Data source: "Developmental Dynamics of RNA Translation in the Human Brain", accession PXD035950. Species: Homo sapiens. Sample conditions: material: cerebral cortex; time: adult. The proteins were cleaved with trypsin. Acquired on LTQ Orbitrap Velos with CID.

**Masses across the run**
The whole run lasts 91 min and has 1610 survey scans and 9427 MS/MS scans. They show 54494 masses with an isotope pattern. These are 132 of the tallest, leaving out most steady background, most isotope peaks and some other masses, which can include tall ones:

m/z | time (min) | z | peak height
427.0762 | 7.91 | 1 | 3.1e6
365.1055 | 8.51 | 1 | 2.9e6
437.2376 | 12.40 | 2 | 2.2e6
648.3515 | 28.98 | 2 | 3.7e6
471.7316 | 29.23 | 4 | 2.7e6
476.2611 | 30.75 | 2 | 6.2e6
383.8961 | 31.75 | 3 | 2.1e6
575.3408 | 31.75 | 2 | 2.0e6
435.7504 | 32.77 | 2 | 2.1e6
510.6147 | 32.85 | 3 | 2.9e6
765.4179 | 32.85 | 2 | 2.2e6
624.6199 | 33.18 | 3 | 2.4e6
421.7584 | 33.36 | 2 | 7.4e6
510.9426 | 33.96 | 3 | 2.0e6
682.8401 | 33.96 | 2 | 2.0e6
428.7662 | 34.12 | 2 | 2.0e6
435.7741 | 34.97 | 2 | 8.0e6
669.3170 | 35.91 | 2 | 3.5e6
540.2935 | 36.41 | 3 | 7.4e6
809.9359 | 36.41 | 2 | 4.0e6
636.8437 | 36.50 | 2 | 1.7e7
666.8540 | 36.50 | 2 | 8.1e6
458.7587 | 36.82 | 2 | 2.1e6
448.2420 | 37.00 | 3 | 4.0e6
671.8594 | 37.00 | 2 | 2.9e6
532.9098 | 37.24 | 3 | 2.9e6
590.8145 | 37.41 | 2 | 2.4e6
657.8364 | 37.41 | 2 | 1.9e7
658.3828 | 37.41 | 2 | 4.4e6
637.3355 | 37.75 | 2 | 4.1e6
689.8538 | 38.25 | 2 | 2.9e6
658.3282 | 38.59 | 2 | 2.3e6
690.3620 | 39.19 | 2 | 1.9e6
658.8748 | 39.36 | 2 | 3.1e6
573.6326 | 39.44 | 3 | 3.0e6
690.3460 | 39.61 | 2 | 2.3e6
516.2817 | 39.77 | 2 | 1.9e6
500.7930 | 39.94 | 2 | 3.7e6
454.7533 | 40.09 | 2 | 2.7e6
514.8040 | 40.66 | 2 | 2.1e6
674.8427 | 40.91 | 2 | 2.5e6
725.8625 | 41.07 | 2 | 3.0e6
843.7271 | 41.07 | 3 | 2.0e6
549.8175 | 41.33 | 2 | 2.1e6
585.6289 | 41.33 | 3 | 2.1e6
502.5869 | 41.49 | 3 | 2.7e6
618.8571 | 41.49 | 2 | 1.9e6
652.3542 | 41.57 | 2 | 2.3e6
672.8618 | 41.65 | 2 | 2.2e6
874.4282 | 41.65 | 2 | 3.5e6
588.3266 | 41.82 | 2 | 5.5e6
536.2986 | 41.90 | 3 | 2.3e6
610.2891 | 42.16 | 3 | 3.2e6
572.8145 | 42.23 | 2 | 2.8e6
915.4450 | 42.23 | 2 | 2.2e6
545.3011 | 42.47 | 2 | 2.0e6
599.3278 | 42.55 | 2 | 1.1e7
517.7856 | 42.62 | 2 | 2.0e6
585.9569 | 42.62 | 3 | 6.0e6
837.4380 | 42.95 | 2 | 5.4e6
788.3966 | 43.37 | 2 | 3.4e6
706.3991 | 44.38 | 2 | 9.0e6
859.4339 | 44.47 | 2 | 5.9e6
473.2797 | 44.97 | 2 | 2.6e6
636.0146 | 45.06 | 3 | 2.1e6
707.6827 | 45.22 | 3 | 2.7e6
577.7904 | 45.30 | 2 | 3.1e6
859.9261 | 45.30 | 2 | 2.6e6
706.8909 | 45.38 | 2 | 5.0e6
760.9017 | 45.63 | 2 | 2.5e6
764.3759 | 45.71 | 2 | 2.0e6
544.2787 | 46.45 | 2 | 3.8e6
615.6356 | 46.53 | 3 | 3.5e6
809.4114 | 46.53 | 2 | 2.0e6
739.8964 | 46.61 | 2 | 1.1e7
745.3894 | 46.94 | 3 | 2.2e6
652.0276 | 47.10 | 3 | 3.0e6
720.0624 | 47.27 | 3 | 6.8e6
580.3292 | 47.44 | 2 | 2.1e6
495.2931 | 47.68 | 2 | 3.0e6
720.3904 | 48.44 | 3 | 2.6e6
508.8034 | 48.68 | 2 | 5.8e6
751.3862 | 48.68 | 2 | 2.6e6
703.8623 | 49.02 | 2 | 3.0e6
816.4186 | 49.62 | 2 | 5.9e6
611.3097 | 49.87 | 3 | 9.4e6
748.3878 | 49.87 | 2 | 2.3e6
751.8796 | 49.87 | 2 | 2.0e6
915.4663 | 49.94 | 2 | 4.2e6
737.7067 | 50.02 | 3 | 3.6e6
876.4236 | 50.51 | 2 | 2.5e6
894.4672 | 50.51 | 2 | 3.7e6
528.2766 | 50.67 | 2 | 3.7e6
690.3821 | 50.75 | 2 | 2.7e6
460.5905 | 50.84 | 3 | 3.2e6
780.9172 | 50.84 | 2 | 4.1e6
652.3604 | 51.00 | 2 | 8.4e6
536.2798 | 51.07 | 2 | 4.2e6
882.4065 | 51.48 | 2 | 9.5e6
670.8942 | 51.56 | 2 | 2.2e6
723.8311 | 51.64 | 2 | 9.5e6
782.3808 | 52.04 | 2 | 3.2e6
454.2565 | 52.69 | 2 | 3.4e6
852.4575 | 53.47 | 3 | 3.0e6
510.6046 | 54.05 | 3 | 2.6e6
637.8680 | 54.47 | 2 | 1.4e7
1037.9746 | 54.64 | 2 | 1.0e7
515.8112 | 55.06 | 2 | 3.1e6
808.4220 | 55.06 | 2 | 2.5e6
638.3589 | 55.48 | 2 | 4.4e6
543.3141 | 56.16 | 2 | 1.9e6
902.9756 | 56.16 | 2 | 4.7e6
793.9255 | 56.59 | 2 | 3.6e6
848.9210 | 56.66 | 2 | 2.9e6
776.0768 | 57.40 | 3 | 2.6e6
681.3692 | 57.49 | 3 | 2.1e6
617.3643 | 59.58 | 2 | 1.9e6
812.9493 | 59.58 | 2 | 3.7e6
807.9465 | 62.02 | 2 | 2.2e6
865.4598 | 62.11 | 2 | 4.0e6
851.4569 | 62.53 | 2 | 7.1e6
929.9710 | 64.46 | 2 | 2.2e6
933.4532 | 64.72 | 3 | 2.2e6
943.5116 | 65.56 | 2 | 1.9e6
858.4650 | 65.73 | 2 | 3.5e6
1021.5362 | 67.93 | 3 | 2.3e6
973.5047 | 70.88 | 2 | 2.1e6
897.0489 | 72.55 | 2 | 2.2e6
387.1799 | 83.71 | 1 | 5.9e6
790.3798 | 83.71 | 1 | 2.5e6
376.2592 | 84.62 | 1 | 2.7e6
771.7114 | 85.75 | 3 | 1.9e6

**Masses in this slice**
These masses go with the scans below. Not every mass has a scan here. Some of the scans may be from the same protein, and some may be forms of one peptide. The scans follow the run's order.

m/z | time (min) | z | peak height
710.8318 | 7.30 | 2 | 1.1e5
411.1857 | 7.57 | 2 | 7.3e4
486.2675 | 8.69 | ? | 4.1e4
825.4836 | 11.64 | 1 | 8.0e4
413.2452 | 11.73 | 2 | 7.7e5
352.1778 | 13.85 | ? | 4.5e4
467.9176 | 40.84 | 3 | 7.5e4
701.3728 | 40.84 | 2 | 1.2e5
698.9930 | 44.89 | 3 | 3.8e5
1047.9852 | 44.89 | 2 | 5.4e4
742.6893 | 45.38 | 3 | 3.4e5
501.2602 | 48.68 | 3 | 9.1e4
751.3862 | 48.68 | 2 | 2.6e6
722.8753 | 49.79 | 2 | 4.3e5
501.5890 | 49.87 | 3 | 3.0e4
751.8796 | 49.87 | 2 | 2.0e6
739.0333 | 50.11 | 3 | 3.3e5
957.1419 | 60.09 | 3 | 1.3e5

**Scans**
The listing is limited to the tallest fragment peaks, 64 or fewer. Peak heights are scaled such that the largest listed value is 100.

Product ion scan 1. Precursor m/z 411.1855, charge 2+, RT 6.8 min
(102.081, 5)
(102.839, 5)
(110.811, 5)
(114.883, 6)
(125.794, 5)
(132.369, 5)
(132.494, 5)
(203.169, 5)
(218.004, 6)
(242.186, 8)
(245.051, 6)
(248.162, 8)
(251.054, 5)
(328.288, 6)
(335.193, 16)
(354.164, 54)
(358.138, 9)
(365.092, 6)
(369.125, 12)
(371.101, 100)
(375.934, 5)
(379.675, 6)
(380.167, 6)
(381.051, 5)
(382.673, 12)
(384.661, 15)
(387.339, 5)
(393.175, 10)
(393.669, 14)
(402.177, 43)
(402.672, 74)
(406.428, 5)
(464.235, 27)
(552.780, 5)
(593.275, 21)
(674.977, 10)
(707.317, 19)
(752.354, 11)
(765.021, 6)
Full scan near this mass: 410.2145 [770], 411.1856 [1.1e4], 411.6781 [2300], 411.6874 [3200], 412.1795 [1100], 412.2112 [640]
Assigned peaks:
248.16 → y2+ +TK
335.19 → y3+ +S
464.24 → y4+ +E
593.28 → y5+ +E
707.32 → y6+ +N
354.16 → y6++
382.67 → y7++ +G
358.14 → b4+
402.18 → parent-H2O++
402.67 → parent-NH3++
Peptide matches:
1) GGNEESTK | 0.99

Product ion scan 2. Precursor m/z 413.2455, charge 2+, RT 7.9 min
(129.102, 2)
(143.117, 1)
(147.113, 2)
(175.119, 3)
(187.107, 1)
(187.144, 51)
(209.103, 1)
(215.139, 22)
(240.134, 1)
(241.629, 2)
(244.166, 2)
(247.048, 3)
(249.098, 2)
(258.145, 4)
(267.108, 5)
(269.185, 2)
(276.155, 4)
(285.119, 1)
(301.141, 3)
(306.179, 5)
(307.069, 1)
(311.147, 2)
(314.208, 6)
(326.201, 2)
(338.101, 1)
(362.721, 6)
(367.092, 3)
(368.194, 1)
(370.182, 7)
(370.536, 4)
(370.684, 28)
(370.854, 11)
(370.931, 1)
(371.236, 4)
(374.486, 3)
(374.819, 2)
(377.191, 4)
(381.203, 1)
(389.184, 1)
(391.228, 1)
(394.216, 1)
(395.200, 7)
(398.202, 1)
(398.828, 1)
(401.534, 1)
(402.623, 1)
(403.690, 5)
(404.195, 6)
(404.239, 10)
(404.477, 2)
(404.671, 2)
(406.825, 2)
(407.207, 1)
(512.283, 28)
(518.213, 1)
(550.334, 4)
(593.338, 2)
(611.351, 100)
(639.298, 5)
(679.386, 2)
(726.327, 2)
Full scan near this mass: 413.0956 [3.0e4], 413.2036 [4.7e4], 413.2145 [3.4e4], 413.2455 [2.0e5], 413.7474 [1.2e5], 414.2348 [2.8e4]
Assigned peaks:
147.11 → y1+ +K
276.16 → y2+ +E
512.28 → y4+ +VH
611.35 → y5+ +V
306.18 → y5++
362.72 → y6++ +L
215.14 → b2+ +TL
314.21 → b3+ +V
550.33 → b5+ +VH
129.10 → y1-H2O+
258.15 → y2-H2O+
395.20 → y3-H2O+
593.34 → y5-H2O+
187.14 → a2+
404.24 → parent-H2O++
249.10 → int HE-H2O
267.11 → int HE
Peptide matches:
1) TLVVHEK | 0.98

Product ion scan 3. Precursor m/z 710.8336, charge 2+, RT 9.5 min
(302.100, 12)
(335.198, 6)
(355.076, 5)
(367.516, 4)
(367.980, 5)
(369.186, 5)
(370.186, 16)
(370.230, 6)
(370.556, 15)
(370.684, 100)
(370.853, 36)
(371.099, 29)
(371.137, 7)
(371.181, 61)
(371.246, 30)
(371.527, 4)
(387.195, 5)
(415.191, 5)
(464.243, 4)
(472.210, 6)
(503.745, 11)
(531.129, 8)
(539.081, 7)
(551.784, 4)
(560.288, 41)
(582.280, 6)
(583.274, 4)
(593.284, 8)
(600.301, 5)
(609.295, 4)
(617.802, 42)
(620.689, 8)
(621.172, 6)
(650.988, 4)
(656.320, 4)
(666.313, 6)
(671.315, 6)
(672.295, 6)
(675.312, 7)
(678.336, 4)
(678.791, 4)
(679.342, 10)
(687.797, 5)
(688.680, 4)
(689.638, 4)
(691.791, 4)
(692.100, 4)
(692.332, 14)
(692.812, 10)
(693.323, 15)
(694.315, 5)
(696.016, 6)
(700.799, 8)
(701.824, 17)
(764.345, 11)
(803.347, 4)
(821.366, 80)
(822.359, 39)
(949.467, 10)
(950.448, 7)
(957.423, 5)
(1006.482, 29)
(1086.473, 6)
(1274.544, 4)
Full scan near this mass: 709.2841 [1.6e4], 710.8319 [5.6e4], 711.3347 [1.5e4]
Relative to scan 1, this peptide measures about 599.30 Da heavier. The peaks in common include scan 1's y3+, y4+ and y5+. Moved by the same mass: that scan's b4+ to 957.42 (b10+ here).
Assigned peaks:
335.20 → y3+ +STK
464.24 → y4+ +E
593.28 → y5+ +E
764.35 → y7+ +GN
821.37 → y8+ +G
949.47 → y9+ +K
1006.48 → y10+ +G
503.75 → y10++
560.29 → y11++ +L
617.80 → y12++ +D
675.31 → y13++ +D
302.10 → b3+ +ADD
472.21 → b5+ +LG
600.30 → b6+ +K
957.42 → b10+
1086.47 → b11+ +E
1274.54 → b13+ +ST
803.35 → y8-H2O+
609.30 → y12-NH3++
666.31 → y13-H2O++
583.27 → b6-NH3+
701.82 → parent-H2O++
Peptide matches:
1) ADDLGKGGNEESTK | 0.99

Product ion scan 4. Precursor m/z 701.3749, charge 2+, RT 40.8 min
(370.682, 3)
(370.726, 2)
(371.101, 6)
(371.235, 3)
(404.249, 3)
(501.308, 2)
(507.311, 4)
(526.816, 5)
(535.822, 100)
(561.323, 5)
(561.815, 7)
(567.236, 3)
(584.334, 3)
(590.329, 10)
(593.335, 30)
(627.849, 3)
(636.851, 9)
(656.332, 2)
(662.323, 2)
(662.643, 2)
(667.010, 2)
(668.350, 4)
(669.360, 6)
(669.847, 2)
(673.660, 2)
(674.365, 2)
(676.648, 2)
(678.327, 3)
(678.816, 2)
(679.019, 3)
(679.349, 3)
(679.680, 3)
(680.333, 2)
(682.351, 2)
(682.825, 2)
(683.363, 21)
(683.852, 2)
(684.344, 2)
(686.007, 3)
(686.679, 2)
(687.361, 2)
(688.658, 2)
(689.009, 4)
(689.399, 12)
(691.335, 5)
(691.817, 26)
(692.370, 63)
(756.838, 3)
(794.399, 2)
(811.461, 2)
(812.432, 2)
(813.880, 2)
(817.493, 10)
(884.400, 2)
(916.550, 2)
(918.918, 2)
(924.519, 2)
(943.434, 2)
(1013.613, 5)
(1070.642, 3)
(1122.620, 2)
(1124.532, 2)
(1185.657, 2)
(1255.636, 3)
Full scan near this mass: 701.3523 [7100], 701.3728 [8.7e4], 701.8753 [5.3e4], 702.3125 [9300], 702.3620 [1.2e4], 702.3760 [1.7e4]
Assigned peaks:
404.25 → y4+
590.33 → y5+ +W
689.40 → y6+ +V
817.49 → y7+ +K
916.55 → y8+ +V
1013.61 → y9+ +P
507.31 → y9++
1070.64 → y10+ +G
535.82 → y10++
1185.66 → y11+ +N[Deamidated]
593.34 → y11++
636.85 → y12++ +S
1255.64 → b12+
526.82 → y10-H2O++
584.33 → y11-H2O++
627.85 → y12-H2O++
567.24 → b6-H2O+
794.40 → b8-H2O+
1124.53 → b11-H2O+
692.37 → parent-H2O++
Peptide matches:
1) ESN[Deamidated]GPVKVWGSIK | 0.99

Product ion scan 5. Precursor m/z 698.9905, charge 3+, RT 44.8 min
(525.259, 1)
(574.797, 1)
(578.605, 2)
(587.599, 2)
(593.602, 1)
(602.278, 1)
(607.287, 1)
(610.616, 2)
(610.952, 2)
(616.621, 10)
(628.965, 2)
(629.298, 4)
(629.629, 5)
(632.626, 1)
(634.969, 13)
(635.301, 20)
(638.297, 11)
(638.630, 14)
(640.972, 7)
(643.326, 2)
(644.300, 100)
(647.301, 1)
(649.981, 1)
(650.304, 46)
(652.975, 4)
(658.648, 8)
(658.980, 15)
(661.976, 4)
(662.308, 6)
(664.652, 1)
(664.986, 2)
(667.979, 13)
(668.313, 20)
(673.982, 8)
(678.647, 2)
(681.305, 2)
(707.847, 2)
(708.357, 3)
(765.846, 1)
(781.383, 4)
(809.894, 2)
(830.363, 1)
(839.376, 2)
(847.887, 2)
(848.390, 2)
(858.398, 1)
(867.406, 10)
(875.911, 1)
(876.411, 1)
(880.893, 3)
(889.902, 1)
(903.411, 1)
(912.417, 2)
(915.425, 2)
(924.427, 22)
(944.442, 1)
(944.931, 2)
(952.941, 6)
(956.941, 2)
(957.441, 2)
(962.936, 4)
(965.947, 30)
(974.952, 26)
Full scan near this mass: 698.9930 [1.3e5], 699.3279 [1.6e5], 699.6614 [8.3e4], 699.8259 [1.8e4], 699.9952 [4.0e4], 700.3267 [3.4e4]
Assigned peaks:
847.89 → y16++
912.42 → y17++ +E
962.94 → y18++ +T
525.26 → b10++
574.80 → b11++ +V
643.33 → b12++ +H
707.85 → b13++ +E
781.38 → b14++ +F
809.89 → b15++ +G
867.41 → b16++ +D
924.43 → b17++ +N
974.95 → b18++ +T
839.38 → y16-NH3++
903.41 → y17-H2O++
858.40 → b16-H2O++
915.43 → b17-H2O++
965.95 → b18-H2O++
848.39 → y16++ 13C
Peptide matches:
1) GLTEGLHGFHVHEFGDNTAG | 0.99

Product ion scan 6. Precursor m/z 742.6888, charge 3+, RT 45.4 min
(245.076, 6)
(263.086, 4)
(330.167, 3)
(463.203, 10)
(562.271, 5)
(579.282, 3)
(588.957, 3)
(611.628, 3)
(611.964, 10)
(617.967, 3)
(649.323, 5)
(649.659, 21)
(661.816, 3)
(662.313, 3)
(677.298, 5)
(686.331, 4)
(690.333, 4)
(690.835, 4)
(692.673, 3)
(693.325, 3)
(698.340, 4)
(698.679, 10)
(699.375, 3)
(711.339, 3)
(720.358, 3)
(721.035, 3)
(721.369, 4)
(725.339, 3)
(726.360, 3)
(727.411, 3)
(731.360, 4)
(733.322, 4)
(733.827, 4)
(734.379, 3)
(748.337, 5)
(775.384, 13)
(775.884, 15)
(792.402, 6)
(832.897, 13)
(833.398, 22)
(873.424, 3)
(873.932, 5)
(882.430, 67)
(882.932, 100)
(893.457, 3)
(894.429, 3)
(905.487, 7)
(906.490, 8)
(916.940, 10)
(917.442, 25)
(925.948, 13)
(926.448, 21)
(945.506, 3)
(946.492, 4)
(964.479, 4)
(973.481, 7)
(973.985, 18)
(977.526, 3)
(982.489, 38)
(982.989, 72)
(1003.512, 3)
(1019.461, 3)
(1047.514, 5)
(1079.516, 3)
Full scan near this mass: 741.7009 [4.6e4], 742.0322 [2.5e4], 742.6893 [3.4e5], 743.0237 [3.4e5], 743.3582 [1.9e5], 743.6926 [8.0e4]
Assigned peaks:
263.09 → y2+ +ED
463.20 → y4+ +SI
562.27 → y5+ +V
677.30 → y6+ +D
748.34 → y7+ +A
1019.46 → y10+ +DGV
579.28 → b6+
693.33 → b7+ +N
792.40 → b8+ +V
893.46 → b9+ +T
964.48 → b10+ +A
1079.52 → b11+ +D
661.82 → b13++ +KD
690.33 → b14++ +G
775.38 → b16++ +VA
832.90 → b17++ +D
882.43 → b18++ +V
925.95 → b19++ +S
982.49 → b20++ +I
245.08 → y2-H2O+
946.49 → b10-H2O+
731.36 → b15-NH3++
873.42 → b18-H2O++
873.93 → b18-NH3++
916.94 → b19-H2O++
917.44 → b19-NH3++
973.48 → b20-H2O++
973.99 → b20-NH3++
330.17 → int SIE
662.31 → b13++ 13C
690.84 → b14++ 13C
775.88 → b16++ 13C
833.40 → b17++ 13C
882.93 → b18++ 13C
926.45 → b19++ 13C
982.99 → b20++ 13C
Peptide matches:
1) HVGDLGNVTADKDGVADVSIED | 0.99

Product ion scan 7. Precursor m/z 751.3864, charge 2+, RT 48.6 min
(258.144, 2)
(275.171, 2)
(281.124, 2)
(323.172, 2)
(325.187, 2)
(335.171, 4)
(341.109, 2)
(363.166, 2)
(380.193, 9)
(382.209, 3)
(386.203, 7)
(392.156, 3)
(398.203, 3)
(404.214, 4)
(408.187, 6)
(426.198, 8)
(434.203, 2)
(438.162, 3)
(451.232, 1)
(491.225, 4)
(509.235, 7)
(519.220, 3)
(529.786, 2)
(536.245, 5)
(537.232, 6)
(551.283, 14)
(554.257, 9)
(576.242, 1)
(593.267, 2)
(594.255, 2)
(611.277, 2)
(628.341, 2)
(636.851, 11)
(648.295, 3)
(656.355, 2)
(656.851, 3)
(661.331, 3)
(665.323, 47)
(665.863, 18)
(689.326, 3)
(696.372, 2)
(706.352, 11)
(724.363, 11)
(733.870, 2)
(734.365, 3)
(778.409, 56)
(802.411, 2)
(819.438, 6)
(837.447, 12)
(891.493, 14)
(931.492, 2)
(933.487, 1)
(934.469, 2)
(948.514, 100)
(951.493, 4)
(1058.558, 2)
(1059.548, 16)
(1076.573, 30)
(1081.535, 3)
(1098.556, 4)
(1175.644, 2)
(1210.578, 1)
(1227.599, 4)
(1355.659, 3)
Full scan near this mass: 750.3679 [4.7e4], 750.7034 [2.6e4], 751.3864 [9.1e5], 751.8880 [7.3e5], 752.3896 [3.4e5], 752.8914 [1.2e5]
Assigned peaks:
275.17 → y2+ +QK
404.21 → y3+ +E
551.28 → y4+ +F
665.32 → y5+ +N
778.41 → y6+ +I
891.49 → y7+ +I
948.51 → y8+ +G
1076.57 → y9+ +Q
1175.64 → y10+ +V
636.85 → y11++ +P
426.20 → b5+
554.26 → b6+ +Q
611.28 → b7+ +G
724.36 → b8+ +I
837.45 → b9+ +I
951.49 → b10+ +N
1098.56 → b11+ +F
1227.60 → b12+ +E
1355.66 → b13+ +Q
258.14 → y2-NH3+
386.20 → y3-H2O+
648.30 → y5-NH3+
931.49 → y8-NH3+
1058.56 → y9-H2O+
1059.55 → y9-NH3+
529.79 → y9-H2O++
628.34 → y11-NH3++
656.36 → y12-H2O++
656.85 → y12-NH3++
408.19 → b5-H2O+
536.25 → b6-H2O+
537.23 → b6-NH3+
593.27 → b7-H2O+
594.26 → b7-NH3+
706.35 → b8-H2O+
819.44 → b9-H2O+
933.49 → b10-H2O+
934.47 → b10-NH3+
1081.54 → b11-NH3+
1210.58 → b12-NH3+
398.20 → a5+
696.37 → a8+
325.19 → int PVQ
382.21 → int GPVQ
519.22 → int NFEQ
Peptide matches:
1) GDGPVQGIINFEQK | 0.99

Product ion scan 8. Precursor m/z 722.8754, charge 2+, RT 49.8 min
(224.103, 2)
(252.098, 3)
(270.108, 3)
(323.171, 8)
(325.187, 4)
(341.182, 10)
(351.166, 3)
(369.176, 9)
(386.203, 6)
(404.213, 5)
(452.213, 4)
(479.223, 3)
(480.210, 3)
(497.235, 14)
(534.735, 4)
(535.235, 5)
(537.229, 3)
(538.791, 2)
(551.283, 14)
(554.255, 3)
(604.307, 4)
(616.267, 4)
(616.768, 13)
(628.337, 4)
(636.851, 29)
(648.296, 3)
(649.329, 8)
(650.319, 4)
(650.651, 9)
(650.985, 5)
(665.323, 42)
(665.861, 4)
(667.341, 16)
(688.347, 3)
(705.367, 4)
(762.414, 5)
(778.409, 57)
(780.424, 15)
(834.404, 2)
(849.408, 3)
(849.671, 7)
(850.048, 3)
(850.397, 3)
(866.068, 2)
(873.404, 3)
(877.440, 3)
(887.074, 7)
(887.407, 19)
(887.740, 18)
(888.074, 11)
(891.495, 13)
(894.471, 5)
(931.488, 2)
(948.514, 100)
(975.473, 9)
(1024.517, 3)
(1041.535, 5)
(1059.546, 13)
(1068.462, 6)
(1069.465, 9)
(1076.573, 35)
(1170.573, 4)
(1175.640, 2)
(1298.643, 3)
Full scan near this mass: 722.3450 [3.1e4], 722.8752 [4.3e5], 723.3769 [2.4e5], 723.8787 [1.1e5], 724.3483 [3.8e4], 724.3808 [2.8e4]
Compared with scan 7, the neutral mass is about 57.02 Da lighter. Shared peaks include that scan's y4+, y5+, y6+, y7+, y8+, y9+, y10+ and y11++. Moved by the same mass: scan 7's b5+ to 369.18 (b4+ here), b6+ to 497.24 (b5+ here), b7+ to 554.26 (b6+ here), b8+ to 667.34 (b7+ here), b9+ to 780.42 (b8+ here).
Assigned peaks:
404.21 → y3+ +EQK
551.28 → y4+ +F
665.32 → y5+ +N
778.41 → y6+ +I
891.50 → y7+ +I
948.51 → y8+ +G
1076.57 → y9+ +Q
538.79 → y9++
1175.64 → y10+ +V
636.85 → y11++ +P
270.11 → b3+ +DGP
369.18 → b4+ +V
497.24 → b5+ +Q
554.26 → b6+ +G
667.34 → b7+ +I
780.42 → b8+ +I
894.47 → b9+ +N
1041.54 → b10+ +F
1170.57 → b11+ +E
1298.64 → b12+ +Q
386.20 → y3-H2O+
648.30 → y5-NH3+
931.49 → y8-NH3+
1059.55 → y9-NH3+
628.34 → y11-NH3++
252.10 → b3-H2O+
351.17 → b4-H2O+
479.22 → b5-H2O+
480.21 → b5-NH3+
537.23 → b6-NH3+
649.33 → b7-H2O+
650.32 → b7-NH3+
762.41 → b8-H2O+
877.44 → b9-NH3+
1024.52 → b10-NH3+
341.18 → a4+
325.19 → int PVQ
Peptide matches:
1) DGPVQGIINFEQK | 0.99

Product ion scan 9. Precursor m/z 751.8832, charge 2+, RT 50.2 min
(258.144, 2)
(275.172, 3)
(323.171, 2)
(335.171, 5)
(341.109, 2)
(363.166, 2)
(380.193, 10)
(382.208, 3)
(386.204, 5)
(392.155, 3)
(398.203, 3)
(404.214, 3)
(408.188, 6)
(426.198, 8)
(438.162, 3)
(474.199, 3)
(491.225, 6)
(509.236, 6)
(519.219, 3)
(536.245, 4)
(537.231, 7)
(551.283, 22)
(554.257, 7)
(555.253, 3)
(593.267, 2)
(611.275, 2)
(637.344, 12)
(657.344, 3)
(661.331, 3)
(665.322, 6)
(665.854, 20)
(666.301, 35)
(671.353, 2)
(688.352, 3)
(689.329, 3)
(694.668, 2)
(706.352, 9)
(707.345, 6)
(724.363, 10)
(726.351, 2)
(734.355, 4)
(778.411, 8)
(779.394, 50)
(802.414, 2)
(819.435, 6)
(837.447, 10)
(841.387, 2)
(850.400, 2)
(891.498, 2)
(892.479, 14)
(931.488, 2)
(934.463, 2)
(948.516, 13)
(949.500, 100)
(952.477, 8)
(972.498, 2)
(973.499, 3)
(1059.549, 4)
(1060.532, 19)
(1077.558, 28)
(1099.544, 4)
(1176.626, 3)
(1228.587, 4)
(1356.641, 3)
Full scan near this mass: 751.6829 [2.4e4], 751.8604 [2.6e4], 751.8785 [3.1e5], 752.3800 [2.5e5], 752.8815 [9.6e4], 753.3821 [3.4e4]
Compared with scan 7, the neutral mass is about 0.99 Da heavier. Recurring here: scan 7's b5+, b6+, b7+, b8+, b9+, y2+, y3+ and y4+. Moved by the same mass: scan 7's b10+ to 952.48, b11+ to 1099.54, b12+ to 1228.59, b13+ to 1356.64, y6+ to 779.39.
Assigned peaks:
275.17 → y2+ +QK
404.21 → y3+ +E
551.28 → y4+ +F
779.39 → y6+ +IN[Deamidated]
892.48 → y7+ +I
949.50 → y8+ +G
1077.56 → y9+ +Q
1176.63 → y10+ +V
637.34 → y11++ +P
665.85 → y12++ +G
426.20 → b5+
554.26 → b6+ +Q
611.28 → b7+ +G
724.36 → b8+ +I
837.45 → b9+ +I
952.48 → b10+ +N[Deamidated]
1099.54 → b11+ +F
1228.59 → b12+ +E
1356.64 → b13+ +Q
258.14 → y2-NH3+
386.20 → y3-H2O+
931.49 → y8-H2O+
1059.55 → y9-H2O+
1060.53 → y9-NH3+
657.34 → y12-NH3++
408.19 → b5-H2O+
536.25 → b6-H2O+
537.23 → b6-NH3+
593.27 → b7-H2O+
706.35 → b8-H2O+
819.44 → b9-H2O+
934.46 → b10-H2O+
398.20 → a5+
382.21 → int GPVQ
Peptide matches:
1) GDGPVQGIIN[Deamidated]FEQK | 0.99

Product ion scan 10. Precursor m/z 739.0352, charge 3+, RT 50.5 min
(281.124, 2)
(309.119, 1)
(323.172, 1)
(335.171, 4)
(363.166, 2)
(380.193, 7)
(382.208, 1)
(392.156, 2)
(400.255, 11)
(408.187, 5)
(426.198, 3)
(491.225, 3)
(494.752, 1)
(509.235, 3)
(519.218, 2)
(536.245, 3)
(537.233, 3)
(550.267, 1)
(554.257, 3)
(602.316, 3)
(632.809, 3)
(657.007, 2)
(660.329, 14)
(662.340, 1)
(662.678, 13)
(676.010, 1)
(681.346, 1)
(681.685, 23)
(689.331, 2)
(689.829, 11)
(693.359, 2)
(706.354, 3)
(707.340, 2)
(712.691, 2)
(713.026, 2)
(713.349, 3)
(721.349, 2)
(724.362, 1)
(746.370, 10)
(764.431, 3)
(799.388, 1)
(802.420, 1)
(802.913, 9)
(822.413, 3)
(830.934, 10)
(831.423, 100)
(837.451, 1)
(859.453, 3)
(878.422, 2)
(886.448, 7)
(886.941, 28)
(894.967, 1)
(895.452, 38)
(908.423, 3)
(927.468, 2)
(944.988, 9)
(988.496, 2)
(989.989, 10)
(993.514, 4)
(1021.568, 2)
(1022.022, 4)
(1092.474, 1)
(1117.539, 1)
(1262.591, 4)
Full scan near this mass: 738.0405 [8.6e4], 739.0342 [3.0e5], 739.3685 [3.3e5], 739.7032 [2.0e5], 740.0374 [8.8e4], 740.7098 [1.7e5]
Against scan 9, the neutral mass is about 712.33 Da heavier. Recurring here: scan 9's b5+, b6+, b8+ and b9+. Shifted by that mass, divided by the ion's charge: scan 9's y11++ to 993.51 (y18++ here), y12++ to 1022.02 (y19++ here).
Assigned peaks:
400.26 → y4+
602.32 → y6+ +SN[Deamidated]
859.45 → y8+ +KE
988.50 → y9+ +Q[Deamidated]
494.75 → y9++
1117.54 → y10+ +E
632.81 → y11++ +F
689.83 → y12++ +N
746.37 → y13++ +I
802.91 → y14++ +I
831.42 → y15++ +G
895.45 → y16++ +Q
944.99 → y17++ +V
993.51 → y18++ +P
662.68 → y18+++
1022.02 → y19++ +G
681.69 → y19+++
426.20 → b5+
554.26 → b6+ +Q
724.36 → b8+ +GI
837.45 → b9+ +I
908.42 → b17++
713.35 → y7-H2O+
550.27 → y10-H2O++
822.41 → y15-H2O++
886.45 → y16-H2O++
886.94 → y16-NH3++
309.12 → b4-H2O+
408.19 → b5-H2O+
536.25 → b6-H2O+
537.23 → b6-NH3+
706.35 → b8-H2O+
707.34 → b8-NH3+
382.21 → int GPVQ
Peptide matches:
1) GDGPVQGIINFEQ[Deamidated]KESN[Deamidated]GPVK | 0.99

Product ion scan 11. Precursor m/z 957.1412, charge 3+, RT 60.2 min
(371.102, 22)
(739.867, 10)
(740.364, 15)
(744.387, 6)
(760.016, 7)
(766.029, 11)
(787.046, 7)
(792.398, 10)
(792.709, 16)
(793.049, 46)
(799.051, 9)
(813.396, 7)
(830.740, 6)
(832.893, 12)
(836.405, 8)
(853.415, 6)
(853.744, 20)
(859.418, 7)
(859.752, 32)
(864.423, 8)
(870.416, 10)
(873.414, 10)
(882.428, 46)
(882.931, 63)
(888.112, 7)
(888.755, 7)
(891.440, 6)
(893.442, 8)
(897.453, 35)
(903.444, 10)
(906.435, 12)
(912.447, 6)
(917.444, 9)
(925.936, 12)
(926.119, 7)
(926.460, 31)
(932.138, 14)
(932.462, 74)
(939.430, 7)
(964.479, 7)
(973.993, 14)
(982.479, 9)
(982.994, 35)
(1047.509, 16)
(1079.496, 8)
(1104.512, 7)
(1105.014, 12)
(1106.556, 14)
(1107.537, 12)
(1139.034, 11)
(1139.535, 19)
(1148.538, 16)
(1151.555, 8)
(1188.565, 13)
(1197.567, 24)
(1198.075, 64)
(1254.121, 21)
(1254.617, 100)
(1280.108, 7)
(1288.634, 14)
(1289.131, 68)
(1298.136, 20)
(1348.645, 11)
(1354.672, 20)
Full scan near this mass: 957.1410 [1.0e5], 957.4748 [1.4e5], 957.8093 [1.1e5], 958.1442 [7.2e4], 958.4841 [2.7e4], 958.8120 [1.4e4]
Against scan 6, this peptide measures about 643.36 Da heavier. Recurring here: that scan's b8+, b9+, b10+, b11+, b17++, b18++, b19++ and b20++. Moved by the same mass: that scan's y2+ to 906.44 (y9+ here), y4+ to 1106.56 (y11+ here).
Assigned peaks:
906.44 → y9+
1106.56 → y11+ +SI
1288.63 → y26++
859.42 → y26+++
792.40 → b8+
893.44 → b9+ +T
964.48 → b10+ +A
1079.50 → b11+ +D
739.87 → b15++
832.89 → b17++ +AD
882.43 → b18++ +V
925.94 → b19++ +S
982.48 → b20++ +I
1104.51 → b22++ +ED
1197.57 → b24++ +SV
1254.12 → b25++ +I
1280.11 → y26-NH3++
873.41 → b18-H2O++
917.44 → b19-NH3++
973.99 → b20-NH3++
1139.03 → b23-H2O++
1139.54 → b23-NH3++
1188.57 → b24-H2O++
1289.13 → b26-NH3++
740.36 → b15++ 13C
882.93 → b18++ 13C
1105.01 → b22++ 13C
1198.08 → b24++ 13C
Peptide matches:
1) HVGDLGNVTADKDGVADVSIEDSVISLSG | 0.90

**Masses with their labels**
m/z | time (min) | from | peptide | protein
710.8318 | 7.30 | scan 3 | ADDLGKGGNEESTK | SOD1
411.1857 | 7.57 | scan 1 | GGNEESTK | SOD1
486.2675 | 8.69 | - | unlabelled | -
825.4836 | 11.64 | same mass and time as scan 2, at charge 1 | TLVVHEK | SOD1
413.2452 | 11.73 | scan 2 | TLVVHEK | SOD1
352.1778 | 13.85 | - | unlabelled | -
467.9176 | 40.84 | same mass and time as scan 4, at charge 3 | ESN[Deamidated]GPVKVWGSIK | SOD1
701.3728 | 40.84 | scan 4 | ESN[Deamidated]GPVKVWGSIK | SOD1
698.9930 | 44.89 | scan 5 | GLTEGLHGFHVHEFGDNTAG | SOD1
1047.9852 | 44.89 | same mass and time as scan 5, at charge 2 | GLTEGLHGFHVHEFGDNTAG | SOD1
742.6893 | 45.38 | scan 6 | HVGDLGNVTADKDGVADVSIED | SOD1
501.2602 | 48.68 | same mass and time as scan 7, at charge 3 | GDGPVQGIINFEQK | SOD1
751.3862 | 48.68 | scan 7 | GDGPVQGIINFEQK | SOD1
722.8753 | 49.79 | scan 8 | DGPVQGIINFEQK | SOD1
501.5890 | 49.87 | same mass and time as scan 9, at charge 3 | GDGPVQGIIN[Deamidated]FEQK | SOD1
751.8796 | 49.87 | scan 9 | GDGPVQGIIN[Deamidated]FEQK | SOD1
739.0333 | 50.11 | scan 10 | GDGPVQGIINFEQ[Deamidated]KESN[Deamidated]GPVK | SOD1
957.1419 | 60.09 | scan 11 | HVGDLGNVTADKDGVADVSIEDSVISLSG | SOD1

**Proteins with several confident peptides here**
- Scans 1, 2, 3, 4, 5, 6, 7, 8, 9, 10 and 11: 10 peptides of Superoxide dismutase [Cu-Zn] (SOD1, P00441). These scans cover residues 11-57, 81-109 and 117-137 of its 154 residues.